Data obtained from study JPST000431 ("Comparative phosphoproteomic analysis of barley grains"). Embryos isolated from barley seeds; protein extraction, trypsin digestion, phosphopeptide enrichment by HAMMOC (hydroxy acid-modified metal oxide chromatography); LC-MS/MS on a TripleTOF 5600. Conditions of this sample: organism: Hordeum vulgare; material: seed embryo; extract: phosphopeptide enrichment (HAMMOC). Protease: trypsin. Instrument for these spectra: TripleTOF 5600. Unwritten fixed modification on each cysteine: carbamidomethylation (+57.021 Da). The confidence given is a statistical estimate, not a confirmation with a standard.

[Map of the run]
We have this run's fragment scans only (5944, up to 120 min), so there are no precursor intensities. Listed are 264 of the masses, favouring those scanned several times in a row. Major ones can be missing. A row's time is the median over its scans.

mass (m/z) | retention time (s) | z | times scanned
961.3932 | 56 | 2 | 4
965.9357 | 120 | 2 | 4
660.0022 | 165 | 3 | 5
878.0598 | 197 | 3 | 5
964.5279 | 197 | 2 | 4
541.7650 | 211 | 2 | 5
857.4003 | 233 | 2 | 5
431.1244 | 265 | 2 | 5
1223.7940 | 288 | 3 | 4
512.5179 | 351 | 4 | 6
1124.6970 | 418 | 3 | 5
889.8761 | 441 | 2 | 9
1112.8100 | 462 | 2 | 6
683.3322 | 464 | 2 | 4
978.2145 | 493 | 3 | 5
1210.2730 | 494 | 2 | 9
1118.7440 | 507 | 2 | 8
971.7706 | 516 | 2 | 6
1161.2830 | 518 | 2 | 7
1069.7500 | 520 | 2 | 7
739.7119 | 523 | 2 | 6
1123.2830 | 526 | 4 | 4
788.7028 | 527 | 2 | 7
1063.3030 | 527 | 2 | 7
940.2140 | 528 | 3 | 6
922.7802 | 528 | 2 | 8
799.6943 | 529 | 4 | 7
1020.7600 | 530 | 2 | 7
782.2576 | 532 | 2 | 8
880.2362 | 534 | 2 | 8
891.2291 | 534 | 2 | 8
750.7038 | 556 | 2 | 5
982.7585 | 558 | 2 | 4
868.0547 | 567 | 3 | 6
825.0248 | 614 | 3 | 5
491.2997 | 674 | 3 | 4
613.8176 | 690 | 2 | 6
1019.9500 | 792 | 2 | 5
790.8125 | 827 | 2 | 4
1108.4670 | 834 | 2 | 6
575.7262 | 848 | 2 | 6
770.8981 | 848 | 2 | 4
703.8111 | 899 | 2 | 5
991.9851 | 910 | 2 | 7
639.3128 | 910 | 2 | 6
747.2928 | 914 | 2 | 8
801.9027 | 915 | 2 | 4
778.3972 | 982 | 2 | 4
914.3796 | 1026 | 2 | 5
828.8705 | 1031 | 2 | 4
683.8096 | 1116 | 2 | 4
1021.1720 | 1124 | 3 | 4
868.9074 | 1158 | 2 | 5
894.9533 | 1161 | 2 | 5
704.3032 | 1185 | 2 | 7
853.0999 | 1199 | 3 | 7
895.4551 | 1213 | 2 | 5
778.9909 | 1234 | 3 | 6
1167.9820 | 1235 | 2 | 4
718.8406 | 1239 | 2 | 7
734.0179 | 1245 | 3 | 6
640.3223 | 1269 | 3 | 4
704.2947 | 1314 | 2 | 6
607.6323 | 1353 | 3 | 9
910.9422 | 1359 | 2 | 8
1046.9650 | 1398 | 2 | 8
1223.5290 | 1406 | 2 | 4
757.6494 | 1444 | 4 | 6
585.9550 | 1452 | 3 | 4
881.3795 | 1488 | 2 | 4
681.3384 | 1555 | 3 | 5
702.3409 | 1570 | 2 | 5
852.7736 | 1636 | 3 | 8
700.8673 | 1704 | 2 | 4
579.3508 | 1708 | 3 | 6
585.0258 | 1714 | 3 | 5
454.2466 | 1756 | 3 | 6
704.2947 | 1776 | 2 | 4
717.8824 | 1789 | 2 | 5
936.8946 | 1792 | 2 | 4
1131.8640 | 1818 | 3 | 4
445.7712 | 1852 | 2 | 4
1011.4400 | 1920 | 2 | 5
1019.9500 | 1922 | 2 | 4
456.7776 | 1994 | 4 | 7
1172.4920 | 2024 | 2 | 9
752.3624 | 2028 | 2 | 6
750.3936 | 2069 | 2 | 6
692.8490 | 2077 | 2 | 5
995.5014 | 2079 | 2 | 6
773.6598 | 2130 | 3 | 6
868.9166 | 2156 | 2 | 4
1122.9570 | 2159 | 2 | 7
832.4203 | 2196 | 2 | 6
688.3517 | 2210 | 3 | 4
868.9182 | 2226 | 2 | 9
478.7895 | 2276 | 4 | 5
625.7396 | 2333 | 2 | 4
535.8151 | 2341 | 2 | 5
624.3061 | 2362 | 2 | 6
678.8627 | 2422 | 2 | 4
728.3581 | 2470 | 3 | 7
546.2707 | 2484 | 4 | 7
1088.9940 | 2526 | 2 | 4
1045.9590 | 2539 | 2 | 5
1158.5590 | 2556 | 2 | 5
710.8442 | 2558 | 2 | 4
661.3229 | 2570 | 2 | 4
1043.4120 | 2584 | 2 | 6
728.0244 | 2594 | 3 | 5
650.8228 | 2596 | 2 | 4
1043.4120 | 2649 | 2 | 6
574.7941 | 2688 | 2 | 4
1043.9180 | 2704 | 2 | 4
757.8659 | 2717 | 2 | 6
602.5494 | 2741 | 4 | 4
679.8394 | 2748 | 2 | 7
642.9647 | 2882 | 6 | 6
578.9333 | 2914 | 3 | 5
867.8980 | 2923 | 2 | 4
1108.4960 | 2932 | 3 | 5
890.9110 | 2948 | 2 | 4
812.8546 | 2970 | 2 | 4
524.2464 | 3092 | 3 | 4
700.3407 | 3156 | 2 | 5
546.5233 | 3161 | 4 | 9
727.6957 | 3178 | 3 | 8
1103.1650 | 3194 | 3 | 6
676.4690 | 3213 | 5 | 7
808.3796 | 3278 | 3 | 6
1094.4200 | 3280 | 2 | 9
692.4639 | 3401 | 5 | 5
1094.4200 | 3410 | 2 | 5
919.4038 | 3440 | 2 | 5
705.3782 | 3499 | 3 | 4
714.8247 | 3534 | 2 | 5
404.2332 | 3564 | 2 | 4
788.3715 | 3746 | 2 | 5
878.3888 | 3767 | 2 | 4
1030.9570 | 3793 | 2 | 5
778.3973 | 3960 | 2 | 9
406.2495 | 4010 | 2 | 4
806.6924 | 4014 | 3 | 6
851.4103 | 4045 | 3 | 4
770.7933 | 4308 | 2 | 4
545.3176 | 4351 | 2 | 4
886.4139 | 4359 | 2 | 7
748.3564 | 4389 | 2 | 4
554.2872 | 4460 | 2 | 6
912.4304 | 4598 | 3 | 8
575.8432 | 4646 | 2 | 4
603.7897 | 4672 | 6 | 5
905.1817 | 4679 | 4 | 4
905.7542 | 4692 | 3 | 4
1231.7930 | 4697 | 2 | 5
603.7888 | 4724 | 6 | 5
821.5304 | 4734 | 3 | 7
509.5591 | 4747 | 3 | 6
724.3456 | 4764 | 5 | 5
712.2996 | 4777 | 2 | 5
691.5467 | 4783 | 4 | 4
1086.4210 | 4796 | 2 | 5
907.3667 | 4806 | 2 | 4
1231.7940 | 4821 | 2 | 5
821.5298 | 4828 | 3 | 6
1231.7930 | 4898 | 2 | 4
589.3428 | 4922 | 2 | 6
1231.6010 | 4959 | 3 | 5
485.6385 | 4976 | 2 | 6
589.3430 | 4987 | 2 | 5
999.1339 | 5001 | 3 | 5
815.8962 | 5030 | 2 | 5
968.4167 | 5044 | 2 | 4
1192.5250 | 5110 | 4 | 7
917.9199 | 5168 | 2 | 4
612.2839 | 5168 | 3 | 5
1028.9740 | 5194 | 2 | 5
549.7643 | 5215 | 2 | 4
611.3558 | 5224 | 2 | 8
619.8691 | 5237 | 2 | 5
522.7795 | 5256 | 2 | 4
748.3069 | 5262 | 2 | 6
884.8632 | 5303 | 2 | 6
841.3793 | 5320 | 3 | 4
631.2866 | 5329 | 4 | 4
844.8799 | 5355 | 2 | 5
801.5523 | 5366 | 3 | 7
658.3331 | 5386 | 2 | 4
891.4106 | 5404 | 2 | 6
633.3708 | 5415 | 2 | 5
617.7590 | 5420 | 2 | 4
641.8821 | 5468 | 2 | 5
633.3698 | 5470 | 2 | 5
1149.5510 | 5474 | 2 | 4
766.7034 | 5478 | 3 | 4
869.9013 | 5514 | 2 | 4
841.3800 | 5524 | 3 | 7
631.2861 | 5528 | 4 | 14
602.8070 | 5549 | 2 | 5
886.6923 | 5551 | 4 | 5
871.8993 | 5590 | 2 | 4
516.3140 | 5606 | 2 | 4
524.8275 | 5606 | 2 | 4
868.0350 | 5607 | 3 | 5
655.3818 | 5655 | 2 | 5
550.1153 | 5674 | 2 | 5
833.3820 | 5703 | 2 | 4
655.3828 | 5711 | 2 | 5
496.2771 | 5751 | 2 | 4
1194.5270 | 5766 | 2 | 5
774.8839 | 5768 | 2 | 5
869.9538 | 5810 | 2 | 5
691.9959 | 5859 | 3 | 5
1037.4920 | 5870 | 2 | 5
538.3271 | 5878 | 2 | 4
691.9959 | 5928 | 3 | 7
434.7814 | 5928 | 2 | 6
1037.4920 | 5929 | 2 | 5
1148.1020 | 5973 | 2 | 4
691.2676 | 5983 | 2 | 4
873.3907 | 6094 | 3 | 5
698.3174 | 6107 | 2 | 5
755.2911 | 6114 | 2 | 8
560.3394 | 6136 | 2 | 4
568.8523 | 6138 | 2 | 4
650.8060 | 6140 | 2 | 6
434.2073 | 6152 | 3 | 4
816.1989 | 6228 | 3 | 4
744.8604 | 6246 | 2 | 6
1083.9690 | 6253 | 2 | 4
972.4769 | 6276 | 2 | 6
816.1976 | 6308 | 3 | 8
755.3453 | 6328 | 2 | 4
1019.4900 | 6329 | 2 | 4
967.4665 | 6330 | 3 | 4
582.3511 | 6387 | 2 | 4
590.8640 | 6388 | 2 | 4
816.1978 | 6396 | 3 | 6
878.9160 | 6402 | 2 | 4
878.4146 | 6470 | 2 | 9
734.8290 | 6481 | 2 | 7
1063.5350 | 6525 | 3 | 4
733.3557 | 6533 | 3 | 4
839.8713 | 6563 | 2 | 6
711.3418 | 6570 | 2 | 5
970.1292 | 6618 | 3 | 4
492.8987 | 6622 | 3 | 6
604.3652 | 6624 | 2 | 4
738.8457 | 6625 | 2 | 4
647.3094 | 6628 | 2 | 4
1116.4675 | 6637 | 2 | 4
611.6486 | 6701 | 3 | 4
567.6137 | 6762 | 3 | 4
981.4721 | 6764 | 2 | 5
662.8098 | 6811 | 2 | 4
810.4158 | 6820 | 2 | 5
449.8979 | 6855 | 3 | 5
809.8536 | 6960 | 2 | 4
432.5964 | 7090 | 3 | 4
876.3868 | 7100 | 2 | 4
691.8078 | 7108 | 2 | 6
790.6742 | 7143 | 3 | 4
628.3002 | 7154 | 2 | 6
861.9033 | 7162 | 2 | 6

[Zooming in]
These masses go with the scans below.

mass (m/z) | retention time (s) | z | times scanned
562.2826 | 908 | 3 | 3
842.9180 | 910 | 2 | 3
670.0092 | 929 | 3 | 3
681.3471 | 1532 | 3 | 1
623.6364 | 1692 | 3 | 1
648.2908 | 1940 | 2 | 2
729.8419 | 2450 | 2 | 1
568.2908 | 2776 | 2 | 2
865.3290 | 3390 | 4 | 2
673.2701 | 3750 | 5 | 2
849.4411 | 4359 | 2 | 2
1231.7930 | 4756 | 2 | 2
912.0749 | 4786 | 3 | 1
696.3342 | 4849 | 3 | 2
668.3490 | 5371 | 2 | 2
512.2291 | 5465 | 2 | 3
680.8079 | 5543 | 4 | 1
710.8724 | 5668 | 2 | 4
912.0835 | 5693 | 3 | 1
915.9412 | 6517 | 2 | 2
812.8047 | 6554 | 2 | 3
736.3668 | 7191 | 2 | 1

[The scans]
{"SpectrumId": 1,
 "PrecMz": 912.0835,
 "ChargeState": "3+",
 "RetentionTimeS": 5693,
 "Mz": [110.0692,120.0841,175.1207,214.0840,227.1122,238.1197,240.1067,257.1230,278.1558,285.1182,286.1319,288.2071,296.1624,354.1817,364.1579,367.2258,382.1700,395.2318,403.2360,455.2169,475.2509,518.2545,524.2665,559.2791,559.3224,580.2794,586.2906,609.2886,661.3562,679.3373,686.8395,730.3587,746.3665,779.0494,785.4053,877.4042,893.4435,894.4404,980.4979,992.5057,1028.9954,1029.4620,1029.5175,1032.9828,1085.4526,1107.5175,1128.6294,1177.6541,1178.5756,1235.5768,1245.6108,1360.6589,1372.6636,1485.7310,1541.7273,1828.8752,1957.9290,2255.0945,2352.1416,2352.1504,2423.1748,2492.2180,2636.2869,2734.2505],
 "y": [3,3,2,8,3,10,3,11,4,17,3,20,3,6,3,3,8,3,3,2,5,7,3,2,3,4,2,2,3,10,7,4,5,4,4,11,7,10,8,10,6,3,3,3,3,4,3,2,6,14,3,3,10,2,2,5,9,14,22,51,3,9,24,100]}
Candidates:
1) S(+79.97)GSAPPTVEGSAGALHGADVFLDDDLR | 65%
2) SGS(+79.97)APPTVEGSAGALHGADVFLDDDLR | 30%
Too few site-determining ions to place the modification firmly.
Peak assignments (top candidate): immonium H (110.0692), y1+ (175.1207), b3-H3PO4+ (214.0840), b4-H3PO4+ (285.1182), y2+ (288.2071), internal PPT (296.1624), b5-H3PO4+ (382.1700), internal PPTV (395.2318), y3+ (403.2360), y4+ (518.2545), b7-H3PO4+ (580.2794), y11-H2O++ (609.2886), b8-H3PO4+ (679.3373), y12++ (686.8395), y6+ (746.3665), y7+ (893.4435), y8+ (992.5057), y20++ (1028.9954), y9+ (1107.5175), y10+ (1178.5756), y11+ (1235.5768), y12+ (1372.6636), y13+ (1485.7310), y18+ (1828.8752), y19+ (1957.9290), y22+ (2255.0945), y23+ (2352.1504), y24+ (2423.1748), y25-H2O+ (2492.2180), parent+ (2734.2505)

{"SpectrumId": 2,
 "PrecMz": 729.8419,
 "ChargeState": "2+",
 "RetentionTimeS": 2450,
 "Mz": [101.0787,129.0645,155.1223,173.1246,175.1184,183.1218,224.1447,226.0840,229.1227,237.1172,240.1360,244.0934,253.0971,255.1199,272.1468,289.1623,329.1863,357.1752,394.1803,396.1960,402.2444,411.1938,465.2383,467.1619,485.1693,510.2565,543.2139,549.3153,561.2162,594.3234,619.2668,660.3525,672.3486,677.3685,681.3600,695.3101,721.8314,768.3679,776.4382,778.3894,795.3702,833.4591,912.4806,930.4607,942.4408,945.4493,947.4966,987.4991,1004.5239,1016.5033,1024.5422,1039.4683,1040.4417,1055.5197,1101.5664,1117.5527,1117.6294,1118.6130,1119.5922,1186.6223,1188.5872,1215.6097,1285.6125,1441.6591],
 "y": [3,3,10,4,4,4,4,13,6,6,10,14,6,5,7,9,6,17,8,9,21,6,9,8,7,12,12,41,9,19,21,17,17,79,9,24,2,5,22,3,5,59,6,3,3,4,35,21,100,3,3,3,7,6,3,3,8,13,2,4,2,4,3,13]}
Candidates:
1) SSS(+79.97)IGNGVQFLNR | 50%
2) SS(+79.97)SIGNGVQFLNR | 35%
3) S(+79.97)SSIGNGVQFLNR | 10%
Too few site-determining ions to place the modification firmly.
Peak assignments (top candidate): y1+ (175.1184), b3-H3PO4+ (244.0934), y2+ (289.1623), b4-H3PO4+ (357.1752), y3+ (402.2444), y4+ (549.3153), y5-NH3+ (660.3525), y5+ (677.3685), y6+ (776.4382), y7+ (833.4591), y8+ (947.4966), y9-NH3+ (987.4991), y9+ (1004.5239), y11-H3PO4+ (1186.6223)

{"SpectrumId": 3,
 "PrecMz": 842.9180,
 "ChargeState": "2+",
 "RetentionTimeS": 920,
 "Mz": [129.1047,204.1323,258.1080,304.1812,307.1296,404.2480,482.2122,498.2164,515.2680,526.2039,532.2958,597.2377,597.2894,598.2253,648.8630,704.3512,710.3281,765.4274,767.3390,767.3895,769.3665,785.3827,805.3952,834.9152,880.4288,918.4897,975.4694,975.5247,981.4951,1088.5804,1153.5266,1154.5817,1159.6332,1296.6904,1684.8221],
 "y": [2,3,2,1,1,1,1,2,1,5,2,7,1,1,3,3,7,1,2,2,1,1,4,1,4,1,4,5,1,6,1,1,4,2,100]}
Candidates:
1) DAAMHALGLTGDQTVGK | 99%
Peak assignments: y2+ (204.1323), b3+ (258.1080), y4+ (404.2480), b5+ (526.2039), y5+ (532.2958), b6+ (597.2377), y7+ (704.3512), b7+ (710.3281), b8+ (767.3390), y8+ (805.3952), b9+ (880.4288), y9+ (918.4897), y10+ (975.5247), b10+ (981.4951), y11+ (1088.5804), b12+ (1153.5266), y12+ (1159.6332), y13+ (1296.6904), parent+ (1684.8221)

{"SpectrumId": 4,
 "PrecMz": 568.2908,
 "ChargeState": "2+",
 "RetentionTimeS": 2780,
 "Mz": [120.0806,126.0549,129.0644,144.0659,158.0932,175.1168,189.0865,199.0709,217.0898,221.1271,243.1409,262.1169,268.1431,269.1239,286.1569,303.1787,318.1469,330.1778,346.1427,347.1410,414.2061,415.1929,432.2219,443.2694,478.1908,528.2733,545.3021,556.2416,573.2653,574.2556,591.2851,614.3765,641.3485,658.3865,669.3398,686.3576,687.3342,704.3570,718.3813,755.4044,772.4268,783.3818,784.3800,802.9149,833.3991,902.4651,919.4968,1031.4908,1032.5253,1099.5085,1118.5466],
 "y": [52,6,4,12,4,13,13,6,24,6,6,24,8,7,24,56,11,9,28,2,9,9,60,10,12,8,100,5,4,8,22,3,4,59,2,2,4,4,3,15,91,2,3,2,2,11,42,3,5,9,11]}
Candidates:
1) DTFNLLEQR | 90%
Peak assignments: immonium F (120.0806), y1-NH3+ (158.0932), y1+ (175.1168), a2+ (189.0865), b2-H2O+ (199.0709), internal FN (262.1169), y2+ (303.1787), b3-H2O+ (346.1427), y3-H2O+ (414.2061), y3-NH3+ (415.1929), y3+ (432.2219), b4+ (478.1908), y4-NH3+ (528.2733), y4+ (545.3021), b5-H2O+ (573.2653), b5-NH3+ (574.2556), y5+ (658.3865), b6-H2O+ (686.3576), b6-NH3+ (687.3342), b6+ (704.3570), y6-NH3+ (755.4044), y6+ (772.4268), b7+ (833.3991), y7-NH3+ (902.4651), y7+ (919.4968)

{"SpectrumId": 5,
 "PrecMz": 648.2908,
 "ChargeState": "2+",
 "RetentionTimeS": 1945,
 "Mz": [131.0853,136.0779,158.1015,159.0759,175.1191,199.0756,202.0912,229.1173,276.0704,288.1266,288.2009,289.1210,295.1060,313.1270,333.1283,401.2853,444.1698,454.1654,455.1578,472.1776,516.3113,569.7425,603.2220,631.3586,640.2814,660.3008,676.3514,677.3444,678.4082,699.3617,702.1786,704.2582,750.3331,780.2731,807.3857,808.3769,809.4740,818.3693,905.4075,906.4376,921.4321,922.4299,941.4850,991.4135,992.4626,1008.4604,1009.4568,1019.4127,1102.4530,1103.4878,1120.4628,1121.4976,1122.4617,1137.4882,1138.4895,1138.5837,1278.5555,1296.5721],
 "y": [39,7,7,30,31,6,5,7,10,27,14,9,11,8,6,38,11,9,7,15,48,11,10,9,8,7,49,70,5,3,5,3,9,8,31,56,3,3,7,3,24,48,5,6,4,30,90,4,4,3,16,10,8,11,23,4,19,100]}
Candidates:
1) SAESNMCDLLR | 99%
Peak assignments: b2+ (159.0759), y1+ (175.1191), y2+ (288.2009), y3+ (401.2853), y4+ (516.3113), y5+ (676.3514), b7+ (780.2731), y6+ (807.3857), y7+ (921.4321), y8+ (1008.4604), y9-NH3+ (1120.4628), y9+ (1137.4882)

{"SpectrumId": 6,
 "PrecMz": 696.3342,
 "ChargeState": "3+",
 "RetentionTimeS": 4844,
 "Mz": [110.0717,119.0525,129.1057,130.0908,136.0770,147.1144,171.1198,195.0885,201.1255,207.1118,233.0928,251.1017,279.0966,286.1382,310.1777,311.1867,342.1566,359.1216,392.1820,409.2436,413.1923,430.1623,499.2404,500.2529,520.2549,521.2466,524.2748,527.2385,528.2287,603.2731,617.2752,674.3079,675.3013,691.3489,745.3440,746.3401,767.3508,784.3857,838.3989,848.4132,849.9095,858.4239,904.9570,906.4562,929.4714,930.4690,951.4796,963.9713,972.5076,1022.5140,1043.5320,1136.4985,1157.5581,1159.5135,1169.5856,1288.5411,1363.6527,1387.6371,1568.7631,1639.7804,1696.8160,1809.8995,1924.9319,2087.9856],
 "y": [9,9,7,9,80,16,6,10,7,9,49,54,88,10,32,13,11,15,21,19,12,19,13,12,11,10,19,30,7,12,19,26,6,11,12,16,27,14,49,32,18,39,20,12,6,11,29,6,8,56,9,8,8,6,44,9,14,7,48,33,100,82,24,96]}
Candidates:
1) YDIGAGFGHFAIANEDVYK | 99%
Peak assignments: immonium H (110.0717), immonium Y (136.0770), y1+ (147.1144), internal GH (195.0885), a2+ (251.1017), b2+ (279.0966), internal DIG (286.1382), y2+ (310.1777), internal FGH (342.1566), internal NED (359.1216), b3+ (392.1820), y3+ (409.2436), internal GHFA (413.1923), y4+ (524.2748), y6+ (767.3508), y14++ (784.3857), y7+ (838.3989), y16++ (848.4132), y17++ (904.9570), y8+ (951.4796), y9+ (1022.5140), b11+ (1136.4985), y10+ (1169.5856), y12+ (1363.6527)

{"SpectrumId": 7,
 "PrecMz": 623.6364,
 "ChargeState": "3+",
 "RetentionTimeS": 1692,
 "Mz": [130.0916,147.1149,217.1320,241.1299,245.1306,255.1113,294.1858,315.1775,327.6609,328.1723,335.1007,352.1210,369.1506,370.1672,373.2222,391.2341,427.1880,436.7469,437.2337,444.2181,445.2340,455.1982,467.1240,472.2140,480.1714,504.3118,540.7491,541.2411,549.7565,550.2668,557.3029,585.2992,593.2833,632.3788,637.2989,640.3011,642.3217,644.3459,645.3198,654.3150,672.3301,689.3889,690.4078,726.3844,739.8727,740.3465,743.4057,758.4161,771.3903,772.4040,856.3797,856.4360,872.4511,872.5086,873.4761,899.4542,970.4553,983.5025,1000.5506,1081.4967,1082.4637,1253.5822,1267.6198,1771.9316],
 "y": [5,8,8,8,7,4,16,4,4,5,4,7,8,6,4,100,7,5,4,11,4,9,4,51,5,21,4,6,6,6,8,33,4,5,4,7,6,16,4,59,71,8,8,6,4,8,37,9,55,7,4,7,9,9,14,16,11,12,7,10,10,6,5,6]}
Candidates:
1) REGEISVQNS(+79.97)GQLPFK | 99%
Peak assignments: y1+ (147.1149), internal PF-CO (217.1320), internal PF (245.1306), y2+ (294.1858), a3+ (315.1775), b6-H2O++ (327.6609), y3-H2O+ (373.2222), y3+ (391.2341), a4+ (444.2181), b4+ (472.2140), y4+ (504.3118), y9-H2O++ (540.7491), y9-NH3++ (541.2411), y9++ (549.7565), a5+ (557.3029), b5+ (585.2992), y5+ (632.3788), b6-H2O+ (654.3150), b6+ (672.3301), y6+ (689.3889), a7+ (743.4057), y7-H3PO4+ (758.4161), b7+ (771.3903), y7+ (856.3797), y8-H3PO4+ (872.4511), b8+ (899.4542), y8+ (970.4553), b12-H3PO4+ (1267.6198)

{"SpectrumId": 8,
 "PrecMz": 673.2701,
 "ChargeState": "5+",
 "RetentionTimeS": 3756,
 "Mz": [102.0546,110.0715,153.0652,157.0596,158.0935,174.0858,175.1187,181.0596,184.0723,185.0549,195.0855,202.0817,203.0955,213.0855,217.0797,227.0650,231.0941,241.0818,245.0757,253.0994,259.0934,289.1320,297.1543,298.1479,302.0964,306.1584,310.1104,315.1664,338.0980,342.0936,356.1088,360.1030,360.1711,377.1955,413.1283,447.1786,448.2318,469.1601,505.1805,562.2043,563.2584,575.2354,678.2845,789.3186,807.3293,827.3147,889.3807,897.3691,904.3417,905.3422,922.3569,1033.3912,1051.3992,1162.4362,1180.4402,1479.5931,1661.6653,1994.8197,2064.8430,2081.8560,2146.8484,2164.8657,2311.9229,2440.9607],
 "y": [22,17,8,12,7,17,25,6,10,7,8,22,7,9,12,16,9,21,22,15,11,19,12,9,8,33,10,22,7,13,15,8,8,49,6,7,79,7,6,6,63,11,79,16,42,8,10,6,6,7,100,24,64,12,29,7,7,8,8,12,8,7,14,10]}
Candidates:
1) NSIAGHGHDHDHGQDTGGSNSTEEDEDDAAMR | 99%
Peak assignments: immonium E (102.0546), immonium H (110.0715), y1-NH3+ (158.0935), a2+ (174.0858), y1+ (175.1187), b2-H2O+ (184.0723), b2-NH3+ (185.0549), internal GH (195.0855), b2+ (202.0817), internal DT (217.0797), internal ED-H2O (227.0650), internal EE-H2O (241.0818), internal ED (245.0757), internal EE (259.0934), y2-NH3+ (289.1320), b3-H2O+ (297.1543), internal DDA (302.0964), y2+ (306.1584), b3+ (315.1664), internal DED-H2O (342.0936), internal DED (360.1030), y3-NH3+ (360.1711), y3+ (377.1955), y4+ (448.2318), internal HDHD (505.1805), y5+ (563.2584), y6+ (678.2845), y7-H2O+ (789.3186), y7+ (807.3293), b9+ (889.3807), b18++ (897.3691), y8-H2O+ (904.3417), y8-H2O+ iso1 (905.3422), y8+ (922.3569), y9-H2O+ (1033.3912), y9+ (1051.3992), y10-H2O+ (1162.4362), y10+ (1180.4402), b16-H2O+ (1661.6653), b20+ (1994.8197), b21+ (2081.8560), b22-H2O+ (2164.8657), b23+ (2311.9229), b24+ (2440.9607)

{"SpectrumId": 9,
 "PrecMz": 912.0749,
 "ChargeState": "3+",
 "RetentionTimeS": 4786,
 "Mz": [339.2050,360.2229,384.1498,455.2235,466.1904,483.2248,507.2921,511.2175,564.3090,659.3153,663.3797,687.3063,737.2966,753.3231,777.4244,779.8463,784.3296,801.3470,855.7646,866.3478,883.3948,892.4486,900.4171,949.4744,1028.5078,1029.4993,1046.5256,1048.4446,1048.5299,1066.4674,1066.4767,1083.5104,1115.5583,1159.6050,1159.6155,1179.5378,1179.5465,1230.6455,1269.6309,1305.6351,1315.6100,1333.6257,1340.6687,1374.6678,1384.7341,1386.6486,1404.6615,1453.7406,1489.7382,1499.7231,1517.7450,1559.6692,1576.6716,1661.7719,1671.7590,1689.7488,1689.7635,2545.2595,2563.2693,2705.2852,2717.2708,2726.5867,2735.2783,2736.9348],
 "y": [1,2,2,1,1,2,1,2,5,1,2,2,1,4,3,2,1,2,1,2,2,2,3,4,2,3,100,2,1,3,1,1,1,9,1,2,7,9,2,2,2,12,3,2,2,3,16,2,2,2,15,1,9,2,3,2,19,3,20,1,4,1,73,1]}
Candidates: no confident match

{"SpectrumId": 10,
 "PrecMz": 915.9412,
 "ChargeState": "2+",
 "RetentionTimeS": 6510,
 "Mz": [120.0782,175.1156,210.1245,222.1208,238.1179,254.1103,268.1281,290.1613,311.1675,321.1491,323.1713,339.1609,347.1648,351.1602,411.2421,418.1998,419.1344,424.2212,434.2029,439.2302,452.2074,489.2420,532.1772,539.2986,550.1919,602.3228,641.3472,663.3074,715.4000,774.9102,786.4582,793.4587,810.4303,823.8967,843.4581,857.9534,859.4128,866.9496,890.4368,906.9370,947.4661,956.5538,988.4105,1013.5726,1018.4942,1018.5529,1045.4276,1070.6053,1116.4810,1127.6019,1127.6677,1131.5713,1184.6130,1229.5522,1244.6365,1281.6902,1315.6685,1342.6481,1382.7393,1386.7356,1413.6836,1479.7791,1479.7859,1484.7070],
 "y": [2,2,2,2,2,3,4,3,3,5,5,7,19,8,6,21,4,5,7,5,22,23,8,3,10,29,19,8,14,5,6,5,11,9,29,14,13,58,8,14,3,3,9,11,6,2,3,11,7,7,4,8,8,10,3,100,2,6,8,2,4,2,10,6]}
Candidates:
1) (+42.01)-AAS(+79.97)PTPGGGGIGAILAAGDR | 99%
Peak assignments: y1+ (175.1156), b3-H3PO4+ (254.1103), y3+ (347.1648), b4-H3PO4+ (351.1602), y4+ (418.1998), internal PGGGGI (439.2302), b5-H3PO4+ (452.2074), y5+ (489.2420), b5-H2O+ (532.1772), b5+ (550.1919), y6+ (602.3228), y15++ (641.3472), b8-H3PO4+ (663.3074), y7+ (715.4000), y18-H3PO4++ (774.9102), y8+ (786.4582), y19-H3PO4++ (810.4303), y18++ (823.8967), y9+ (843.4581), y19++ (859.4128), parent-H3PO4++ (866.9496), b11-H3PO4+ (890.4368), parent-H2O++ (906.9370), b12-H3PO4+ (947.4661), y10+ (956.5538), b11+ (988.4105), y11+ (1013.5726), b13-H3PO4+ (1018.4942), b12+ (1045.4276), y12+ (1070.6053), b13+ (1116.4810), y13+ (1127.6019), b14-H3PO4+ (1131.5713), b14+ (1229.5522), y15+ (1281.6902), b15+ (1342.6481), y16+ (1382.7393), b17-H3PO4+ (1386.7356), b16+ (1413.6836), y17+ (1479.7859), b17+ (1484.7070)

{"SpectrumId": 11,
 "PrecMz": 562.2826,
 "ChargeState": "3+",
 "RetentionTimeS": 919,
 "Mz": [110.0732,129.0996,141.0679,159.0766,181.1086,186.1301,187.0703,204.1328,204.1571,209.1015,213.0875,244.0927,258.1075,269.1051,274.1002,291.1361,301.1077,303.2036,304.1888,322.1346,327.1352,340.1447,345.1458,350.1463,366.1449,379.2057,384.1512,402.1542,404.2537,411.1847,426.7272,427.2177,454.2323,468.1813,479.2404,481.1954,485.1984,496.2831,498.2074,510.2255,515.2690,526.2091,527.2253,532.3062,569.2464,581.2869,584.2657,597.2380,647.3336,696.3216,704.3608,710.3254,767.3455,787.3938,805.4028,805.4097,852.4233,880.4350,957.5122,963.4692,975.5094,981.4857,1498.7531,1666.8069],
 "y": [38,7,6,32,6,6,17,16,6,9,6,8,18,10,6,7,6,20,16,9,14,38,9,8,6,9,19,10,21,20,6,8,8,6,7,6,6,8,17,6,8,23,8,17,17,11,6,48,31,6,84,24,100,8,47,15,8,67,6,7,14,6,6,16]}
Same neutral mass as scan 3, at another charge and at about the same time. The peaks in common include that scan's b9+, b10+, y2+, y4+, y5+, y7+, y8+ and y10+.
Candidates:
1) DAAMHALGLTGDQTVGK | 99%
Peak assignments: immonium H (110.0732), a2+ (159.0766), internal HA-CO (181.1086), b2+ (187.0703), y2+ (204.1328), internal HA (209.1015), internal DQ (244.0927), b3+ (258.1075), internal MH (269.1051), internal TGD (274.1002), y3+ (303.2036), internal AMH (340.1447), internal HALG (379.2057), y4+ (404.2537), a5+ (498.2074), b5+ (526.2091), y5+ (532.3062), a6+ (569.2464), b6+ (597.2380), y6+ (647.3336), y7+ (704.3608), b7+ (710.3254), b8+ (767.3455), y8-H2O+ (787.3938), y8+ (805.4028), b9+ (880.4350), y10-H2O+ (957.5122), b10-H2O+ (963.4692), y10+ (975.5094), b10+ (981.4857), y15+ (1498.7531)

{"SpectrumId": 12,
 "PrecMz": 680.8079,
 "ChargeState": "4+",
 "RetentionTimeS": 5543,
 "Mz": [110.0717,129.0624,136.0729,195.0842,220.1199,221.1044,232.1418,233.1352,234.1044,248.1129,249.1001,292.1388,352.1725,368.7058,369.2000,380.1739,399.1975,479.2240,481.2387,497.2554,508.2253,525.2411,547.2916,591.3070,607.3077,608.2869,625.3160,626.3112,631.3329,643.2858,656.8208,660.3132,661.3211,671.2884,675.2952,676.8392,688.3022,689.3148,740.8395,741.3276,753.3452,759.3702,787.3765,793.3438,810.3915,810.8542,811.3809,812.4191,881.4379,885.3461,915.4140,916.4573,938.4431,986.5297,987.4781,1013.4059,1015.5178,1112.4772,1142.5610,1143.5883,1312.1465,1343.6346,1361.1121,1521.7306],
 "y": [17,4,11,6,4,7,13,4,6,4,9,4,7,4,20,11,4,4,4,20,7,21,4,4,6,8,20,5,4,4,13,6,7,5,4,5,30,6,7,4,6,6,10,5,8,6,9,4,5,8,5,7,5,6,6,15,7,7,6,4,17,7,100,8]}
Candidates:
1) (+42.01)-AERGS(+79.97)YVQVQHGGQYGAGQQQHGR | 99%
Peak assignments: immonium H (110.0717), immonium Y (136.0729), y2+ (232.1418), y3-NH3+ (352.1725), y3+ (369.2000), b3+ (399.1975), y4+ (497.2554), b5-H3PO4+ (525.2411), y5-NH3+ (608.2869), y5+ (625.3160), b6-H3PO4+ (688.3022), y14++ (740.8395), b7-H3PO4+ (787.3765), y7+ (810.3915), y8+ (881.4379), b7+ (885.3461), b8-H3PO4+ (915.4140), y9+ (938.4431), b8+ (1013.4059), b9+ (1112.4772), b10-H3PO4+ (1142.5610), y13+ (1343.6346), b14-H3PO4+ (1521.7306)

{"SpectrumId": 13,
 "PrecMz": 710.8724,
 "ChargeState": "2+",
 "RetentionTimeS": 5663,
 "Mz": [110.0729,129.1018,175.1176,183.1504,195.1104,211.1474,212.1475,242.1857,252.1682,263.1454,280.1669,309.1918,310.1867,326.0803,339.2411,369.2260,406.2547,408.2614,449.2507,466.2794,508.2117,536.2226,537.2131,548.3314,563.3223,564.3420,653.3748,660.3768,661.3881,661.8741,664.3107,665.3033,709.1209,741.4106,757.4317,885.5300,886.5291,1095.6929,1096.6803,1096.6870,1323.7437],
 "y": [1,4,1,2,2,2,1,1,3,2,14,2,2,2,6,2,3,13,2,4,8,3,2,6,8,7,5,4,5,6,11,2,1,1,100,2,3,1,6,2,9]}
Candidates:
1) ASS(+79.97)PLKPPPPPPR | 70%
2) AS(+79.97)SPLKPPPPPPR | 30%
Too few site-determining ions to place the modification firmly.
Peak assignments (top candidate): y1+ (175.1176), internal PP (195.1104), internal LK (242.1857), b3+ (326.0803), internal PLK (339.2411), y3+ (369.2260), y4-NH3+ (449.2507), y4+ (466.2794), y10++ (548.3314), y5+ (563.3223), y6+ (660.3768), parent-H3PO4++ (661.8741), b6+ (664.3107), y7+ (757.4317), y8+ (885.5300)

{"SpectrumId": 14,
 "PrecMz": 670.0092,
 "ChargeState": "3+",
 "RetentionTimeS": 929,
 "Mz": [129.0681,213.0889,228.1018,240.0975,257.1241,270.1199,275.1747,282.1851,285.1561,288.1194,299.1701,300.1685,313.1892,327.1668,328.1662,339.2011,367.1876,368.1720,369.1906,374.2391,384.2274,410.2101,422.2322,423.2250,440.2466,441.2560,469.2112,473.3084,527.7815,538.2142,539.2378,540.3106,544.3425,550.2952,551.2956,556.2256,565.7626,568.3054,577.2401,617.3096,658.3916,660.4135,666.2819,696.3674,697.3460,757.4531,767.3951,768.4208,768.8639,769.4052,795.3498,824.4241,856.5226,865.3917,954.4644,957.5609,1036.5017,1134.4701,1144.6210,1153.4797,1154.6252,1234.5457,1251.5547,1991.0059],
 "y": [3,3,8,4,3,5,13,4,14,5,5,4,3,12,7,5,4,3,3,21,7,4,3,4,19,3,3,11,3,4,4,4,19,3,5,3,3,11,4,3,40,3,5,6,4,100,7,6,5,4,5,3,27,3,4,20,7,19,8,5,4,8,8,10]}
Candidates:
1) TGS(+79.97)VLQQAGETVVNAVVGAK | 60%
2) T(+79.97)GSVLQQAGETVVNAVVGAK | 35%
Too few site-determining ions to place the modification firmly.
Peak assignments (top candidate): b3-H3PO4+ (228.1018), internal QQ (257.1241), y3+ (275.1747), internal VNA (285.1561), internal GET (288.1194), b4-H3PO4+ (327.1668), y4+ (374.2391), b5-H3PO4+ (440.2466), y5+ (473.3084), y6+ (544.3425), b6-H3PO4+ (568.3054), y7+ (658.3916), b6+ (666.2819), b7-H3PO4+ (696.3674), y8+ (757.4531), b8-H3PO4+ (767.3951), b9-H3PO4+ (824.4241), y9+ (856.5226), b8+ (865.3917), y10+ (957.5609), b11-H2O+ (1134.4701), b12-NH3+ (1234.5457), b12+ (1251.5547)

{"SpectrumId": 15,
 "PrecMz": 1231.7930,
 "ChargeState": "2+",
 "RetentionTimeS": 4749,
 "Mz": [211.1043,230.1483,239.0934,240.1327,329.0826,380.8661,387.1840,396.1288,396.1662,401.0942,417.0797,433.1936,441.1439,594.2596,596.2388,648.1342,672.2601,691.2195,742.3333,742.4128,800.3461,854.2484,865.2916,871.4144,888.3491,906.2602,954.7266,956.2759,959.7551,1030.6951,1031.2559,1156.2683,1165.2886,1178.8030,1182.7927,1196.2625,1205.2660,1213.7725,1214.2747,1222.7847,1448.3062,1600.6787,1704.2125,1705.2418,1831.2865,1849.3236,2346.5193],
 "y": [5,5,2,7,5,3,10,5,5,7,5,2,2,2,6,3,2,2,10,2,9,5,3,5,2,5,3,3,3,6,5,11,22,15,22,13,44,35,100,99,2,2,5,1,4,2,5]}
Candidates: not identified

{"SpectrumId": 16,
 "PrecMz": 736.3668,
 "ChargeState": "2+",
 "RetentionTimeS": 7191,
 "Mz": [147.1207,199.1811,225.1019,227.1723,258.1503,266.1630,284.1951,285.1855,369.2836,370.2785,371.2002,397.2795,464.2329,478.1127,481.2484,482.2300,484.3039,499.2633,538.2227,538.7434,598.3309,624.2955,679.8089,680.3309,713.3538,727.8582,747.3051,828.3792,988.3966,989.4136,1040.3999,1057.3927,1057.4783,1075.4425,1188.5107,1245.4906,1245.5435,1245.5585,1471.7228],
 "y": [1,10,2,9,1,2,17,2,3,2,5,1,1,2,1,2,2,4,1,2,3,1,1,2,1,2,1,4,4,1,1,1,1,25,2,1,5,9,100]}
Candidates:
1) LLGISCDDVQSHK | 99%
Peak assignments: a2+ (199.1811), b2+ (227.1723), b3+ (284.1951), a4+ (369.2836), y3+ (371.2002), b4+ (397.2795), y4-H2O+ (481.2484), y4-NH3+ (482.2300), b5+ (484.3039), y4+ (499.2633), y9++ (538.2227), y5+ (598.3309), y12++ (679.8089), y6+ (713.3538), parent-NH3++ (727.8582), y7+ (828.3792), y8+ (988.3966), y9+ (1075.4425), y10+ (1188.5107), y11+ (1245.5585)

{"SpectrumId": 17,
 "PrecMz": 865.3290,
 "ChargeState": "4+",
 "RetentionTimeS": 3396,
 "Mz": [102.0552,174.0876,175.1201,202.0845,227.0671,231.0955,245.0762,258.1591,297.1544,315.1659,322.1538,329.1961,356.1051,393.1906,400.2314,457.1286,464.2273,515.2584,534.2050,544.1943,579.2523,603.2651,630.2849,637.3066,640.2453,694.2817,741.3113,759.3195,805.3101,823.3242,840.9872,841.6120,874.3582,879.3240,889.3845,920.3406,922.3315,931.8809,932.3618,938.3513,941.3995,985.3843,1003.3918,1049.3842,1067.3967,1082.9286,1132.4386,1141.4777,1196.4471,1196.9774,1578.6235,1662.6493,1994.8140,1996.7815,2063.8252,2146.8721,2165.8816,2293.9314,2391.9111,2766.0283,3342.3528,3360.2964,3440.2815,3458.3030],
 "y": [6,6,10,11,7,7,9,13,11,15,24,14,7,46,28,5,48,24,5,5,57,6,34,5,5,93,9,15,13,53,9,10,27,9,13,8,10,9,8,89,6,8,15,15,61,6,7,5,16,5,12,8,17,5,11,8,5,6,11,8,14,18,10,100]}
Relative to scan 8, this peptide measures about 95.97 Da heavier. Shared peaks include that scan's b2+, b3+, b9+ and y1+.
Candidates:
1) NSIAGHGHDHDHGQDTGGS(+79.97)NSTEEDEDDAAM(+15.99)R | 60%
2) NSIAGHGHDHDHGQDT(+79.97)GGSNSTEEDEDDAAM(+15.99)R | 25%
3) NSIAGHGHDHDHGQDTGGSNS(+79.97)TEEDEDDAAM(+15.99)R | 10%
Too few site-determining ions to place the modification firmly.
Peak assignments (top candidate): immonium E (102.0552), a2+ (174.0876), y1+ (175.1201), b2+ (202.0845), internal ED-H2O (227.0671), internal TE (231.0955), internal ED (245.0762), b3-H2O+ (297.1544), b3+ (315.1659), y2+ (322.1538), y3+ (393.1906), y4-CH4SO+ (400.2314), y4+ (464.2273), y5-CH4SO+ (515.2584), y9++ (534.2050), y5+ (579.2523), y6-CH4SO+ (630.2849), b7+ (637.3066), y11-H2O++ (640.2453), y6+ (694.2817), y7-H2O+ (805.3101), y7+ (823.3242), b24+++ (840.9872), y8-CH4SO+ (874.3582), b25+++ (879.3240), b9+ (889.3845), y8-H2O+ (920.3406), b26+++ (922.3315), b19-H3PO4++ (931.8809), y8+ (938.3513), y9-CH4SO+ (1003.3918), y9-H2O+ (1049.3842), y9+ (1067.3967), b22-H3PO4++ (1082.9286), y10-CH4SO+ (1132.4386), b11+ (1141.4777), y10+ (1196.4471), b15+ (1578.6235), b16-NH3+ (1662.6493), b21-H3PO4+ (2063.8252), b23-H3PO4+ (2293.9314), b23+ (2391.9111)

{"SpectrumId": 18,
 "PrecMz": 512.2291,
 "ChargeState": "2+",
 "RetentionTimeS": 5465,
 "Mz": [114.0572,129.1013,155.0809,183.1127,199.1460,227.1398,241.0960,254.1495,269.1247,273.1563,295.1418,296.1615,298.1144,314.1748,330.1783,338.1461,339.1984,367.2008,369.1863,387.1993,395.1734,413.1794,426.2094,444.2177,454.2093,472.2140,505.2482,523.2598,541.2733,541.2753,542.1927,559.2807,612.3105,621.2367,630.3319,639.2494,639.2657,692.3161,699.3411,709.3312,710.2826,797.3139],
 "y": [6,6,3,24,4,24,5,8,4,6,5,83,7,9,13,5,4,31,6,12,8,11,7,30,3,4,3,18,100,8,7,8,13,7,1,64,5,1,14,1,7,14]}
Candidates:
1) (+42.01)-ALSAPGGGS(+79.97)GK | 99%
Peak assignments: b1+ (114.0572), y1-H2O+ (129.1013), internal PG (155.0809), a2+ (199.1460), b2+ (227.1398), internal PGGG (269.1247), y3-H3PO4+ (273.1563), b3-H2O+ (296.1615), b3+ (314.1748), y4-H3PO4+ (330.1783), b4-H2O+ (367.2008), y5-H3PO4+ (387.1993), y6-H3PO4+ (444.2177), y7-H3PO4+ (541.2733), y6+ (542.1927), y8-H3PO4+ (612.3105), y7-H2O+ (621.2367), y7+ (639.2494), y9-H3PO4+ (699.3411), y8+ (710.2826), y9+ (797.3139)

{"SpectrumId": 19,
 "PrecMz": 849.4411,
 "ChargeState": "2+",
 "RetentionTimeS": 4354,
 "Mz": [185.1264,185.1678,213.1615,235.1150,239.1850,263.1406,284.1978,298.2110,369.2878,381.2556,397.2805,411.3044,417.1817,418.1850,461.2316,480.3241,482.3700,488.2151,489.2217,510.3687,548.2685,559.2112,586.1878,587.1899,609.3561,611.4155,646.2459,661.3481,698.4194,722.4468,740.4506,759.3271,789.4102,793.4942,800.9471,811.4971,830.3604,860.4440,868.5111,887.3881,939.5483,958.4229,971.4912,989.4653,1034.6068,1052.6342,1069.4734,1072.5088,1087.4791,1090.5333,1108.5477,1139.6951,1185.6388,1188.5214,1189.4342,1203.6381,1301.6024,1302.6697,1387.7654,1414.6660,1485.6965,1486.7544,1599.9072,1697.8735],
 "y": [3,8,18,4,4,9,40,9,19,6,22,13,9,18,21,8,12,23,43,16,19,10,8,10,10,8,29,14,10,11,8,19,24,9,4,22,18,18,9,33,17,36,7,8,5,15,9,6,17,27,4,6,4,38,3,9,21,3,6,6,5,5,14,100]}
Candidates:
1) LVALLTEAGAISGSTS(+79.97)K | 70%
2) LVALLTEAGAISGS(+79.97)TSK | 15%
3) LVALLTEAGAISGST(+79.97)SK | 15%
Too few site-determining ions to place the modification firmly.
Peak assignments (top candidate): internal AL (185.1264), a2+ (185.1678), b2+ (213.1615), b3+ (284.1978), internal ALL (298.2110), a4+ (369.2878), b4+ (397.2805), y5-H3PO4+ (461.2316), a5+ (482.3700), b5+ (510.3687), y6-H3PO4+ (548.2685), y5+ (559.2112), b6+ (611.4155), y6+ (646.2459), y7-H3PO4+ (661.3481), b7-H2O+ (722.4468), b7+ (740.4506), y7+ (759.3271), y9-H3PO4+ (789.4102), b8-H2O+ (793.4942), b8+ (811.4971), y8+ (830.3604), y10-H3PO4+ (860.4440), b9+ (868.5111), y9+ (887.3881), b10+ (939.5483), y10+ (958.4229), b11-H2O+ (1034.6068), b11+ (1052.6342), y11-H2O+ (1069.4734), y11+ (1087.4791), y12-H3PO4+ (1090.5333), y12+ (1188.5214), y13-H3PO4+ (1203.6381), y13+ (1301.6024), y15-H3PO4+ (1387.7654), y14+ (1414.6660), y15+ (1485.6965), parent+ (1697.8735)

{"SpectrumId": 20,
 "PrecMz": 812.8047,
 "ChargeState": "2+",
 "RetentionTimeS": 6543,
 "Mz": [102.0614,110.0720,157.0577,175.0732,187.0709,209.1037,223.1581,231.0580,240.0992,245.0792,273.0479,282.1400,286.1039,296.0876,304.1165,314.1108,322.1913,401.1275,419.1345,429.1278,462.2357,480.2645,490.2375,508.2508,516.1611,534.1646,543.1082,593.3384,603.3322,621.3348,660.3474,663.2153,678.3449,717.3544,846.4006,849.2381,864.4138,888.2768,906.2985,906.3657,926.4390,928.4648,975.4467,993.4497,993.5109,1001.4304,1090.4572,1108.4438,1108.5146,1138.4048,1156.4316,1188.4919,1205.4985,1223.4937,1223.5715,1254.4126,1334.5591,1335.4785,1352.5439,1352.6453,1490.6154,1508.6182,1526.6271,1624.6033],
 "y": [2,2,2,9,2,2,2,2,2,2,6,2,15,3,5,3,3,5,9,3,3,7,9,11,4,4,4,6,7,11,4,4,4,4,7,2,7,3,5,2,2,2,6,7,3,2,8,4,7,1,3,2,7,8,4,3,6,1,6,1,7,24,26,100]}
Candidates:
1) EGLAHLGGEEDDES(+79.97)S | 75%
2) EGLAHLGGEEDDESS(+79.97) | 25%
Too few site-determining ions to place the modification firmly.
Peak assignments (top candidate): immonium H (110.0720), y2-H3PO4+ (175.0732), b2+ (187.0709), y2+ (273.0479), b3-H2O+ (282.1400), y3-H3PO4+ (304.1165), y4-H3PO4+ (419.1345), b5-H2O+ (490.2375), b5+ (508.2508), y5-H3PO4+ (534.1646), a6+ (593.3384), b6-H2O+ (603.3322), b6+ (621.3348), b7-H2O+ (660.3474), y6-H3PO4+ (663.2153), b7+ (678.3449), b8-H2O+ (717.3544), b9-H2O+ (846.4006), b9+ (864.4138), y9-H3PO4+ (906.2985), b10-H2O+ (975.4467), b10+ (993.4497), b11-H2O+ (1090.4572), y11-H3PO4+ (1156.4316), b12-H2O+ (1205.4985), b12+ (1223.4937), y11+ (1254.4126), b13-H2O+ (1334.5591), b13+ (1352.5439)

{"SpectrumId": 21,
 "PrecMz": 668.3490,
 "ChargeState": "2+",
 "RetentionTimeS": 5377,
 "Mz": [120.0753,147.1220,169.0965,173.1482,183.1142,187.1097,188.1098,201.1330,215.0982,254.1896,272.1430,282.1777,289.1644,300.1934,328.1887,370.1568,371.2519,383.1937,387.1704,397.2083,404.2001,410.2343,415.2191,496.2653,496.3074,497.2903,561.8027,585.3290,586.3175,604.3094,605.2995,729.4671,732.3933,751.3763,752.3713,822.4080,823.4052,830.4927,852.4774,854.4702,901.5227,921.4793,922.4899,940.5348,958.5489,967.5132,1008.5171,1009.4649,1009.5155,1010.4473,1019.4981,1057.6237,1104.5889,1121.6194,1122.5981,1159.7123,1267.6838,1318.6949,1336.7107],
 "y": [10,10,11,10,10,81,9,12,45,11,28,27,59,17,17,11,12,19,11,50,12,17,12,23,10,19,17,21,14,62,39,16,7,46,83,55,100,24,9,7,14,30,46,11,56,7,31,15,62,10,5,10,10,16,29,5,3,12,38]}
Candidates:
1) DVLSVAFSIDNR | 99%
Peak assignments: a2+ (187.1097), y2+ (289.1644), a3+ (300.1934), b3+ (328.1887), y3-NH3+ (387.1704), b4-H2O+ (397.2083), b4+ (415.2191), b6+ (585.3290), y5+ (604.3094), b7+ (732.3933), y6+ (751.3763), y7+ (822.4080), y8+ (921.4793), y9+ (1008.5171), y10-NH3+ (1104.5889), y10+ (1121.6194)

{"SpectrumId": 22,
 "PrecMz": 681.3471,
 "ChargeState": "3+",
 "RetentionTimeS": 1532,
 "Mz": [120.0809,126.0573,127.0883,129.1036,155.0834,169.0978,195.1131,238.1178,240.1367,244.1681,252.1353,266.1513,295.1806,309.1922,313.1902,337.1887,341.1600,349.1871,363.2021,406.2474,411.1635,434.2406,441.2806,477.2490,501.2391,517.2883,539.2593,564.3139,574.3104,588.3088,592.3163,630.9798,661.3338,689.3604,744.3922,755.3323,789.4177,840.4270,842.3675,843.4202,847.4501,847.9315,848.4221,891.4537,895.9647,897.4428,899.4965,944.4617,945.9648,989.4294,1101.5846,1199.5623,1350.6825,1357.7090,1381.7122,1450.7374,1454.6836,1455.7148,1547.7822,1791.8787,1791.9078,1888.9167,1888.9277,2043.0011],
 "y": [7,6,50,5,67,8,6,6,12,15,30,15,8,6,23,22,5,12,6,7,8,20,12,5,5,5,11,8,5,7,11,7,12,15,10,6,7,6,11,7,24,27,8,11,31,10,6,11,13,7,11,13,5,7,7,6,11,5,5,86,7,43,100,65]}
Candidates:
1) APAPSPAPAPALNPSTSPADGR | 90%
Peak assignments: b2+ (169.0978), b3+ (240.1367), a4+ (309.1922), b4+ (337.1887), y10++ (501.2391), a7+ (564.3139), b7-H2O+ (574.3104), b7+ (592.3163), b8+ (689.3604), y15+ (1450.7374)

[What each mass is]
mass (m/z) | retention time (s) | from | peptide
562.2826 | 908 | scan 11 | DAAMHALGLTGDQTVGK
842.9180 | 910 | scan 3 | DAAMHALGLTGDQTVGK
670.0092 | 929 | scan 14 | TGS(+79.97)VLQQAGETVVNAVVGAK (site uncertain)
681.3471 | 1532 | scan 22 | APAPSPAPAPALNPSTSPADGR
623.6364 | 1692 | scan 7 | REGEISVQNS(+79.97)GQLPFK
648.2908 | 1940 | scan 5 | SAESNMCDLLR
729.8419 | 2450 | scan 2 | SSS(+79.97)IGNGVQFLNR (site uncertain)
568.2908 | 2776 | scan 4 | DTFNLLEQR
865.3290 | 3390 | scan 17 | NSIAGHGHDHDHGQDTGGS(+79.97)NSTEEDEDDAAM(+15.99)R (site uncertain)
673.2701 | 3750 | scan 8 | NSIAGHGHDHDHGQDTGGSNSTEEDEDDAAMR
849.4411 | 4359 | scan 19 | LVALLTEAGAISGSTS(+79.97)K (site uncertain)
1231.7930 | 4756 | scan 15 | unknown
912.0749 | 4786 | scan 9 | unknown
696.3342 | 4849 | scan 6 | YDIGAGFGHFAIANEDVYK
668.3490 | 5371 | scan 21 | DVLSVAFSIDNR
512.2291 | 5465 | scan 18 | (+42.01)-ALSAPGGGS(+79.97)GK
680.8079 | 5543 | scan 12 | (+42.01)-AERGS(+79.97)YVQVQHGGQYGAGQQQHGR
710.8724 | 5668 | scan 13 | ASS(+79.97)PLKPPPPPPR (site uncertain)
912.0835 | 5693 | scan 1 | S(+79.97)GSAPPTVEGSAGALHGADVFLDDDLR (site uncertain)
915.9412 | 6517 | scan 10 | (+42.01)-AAS(+79.97)PTPGGGGIGAILAAGDR
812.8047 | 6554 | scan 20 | EGLAHLGGEEDDES(+79.97)S (site uncertain)
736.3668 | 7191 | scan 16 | LLGISCDDVQSHK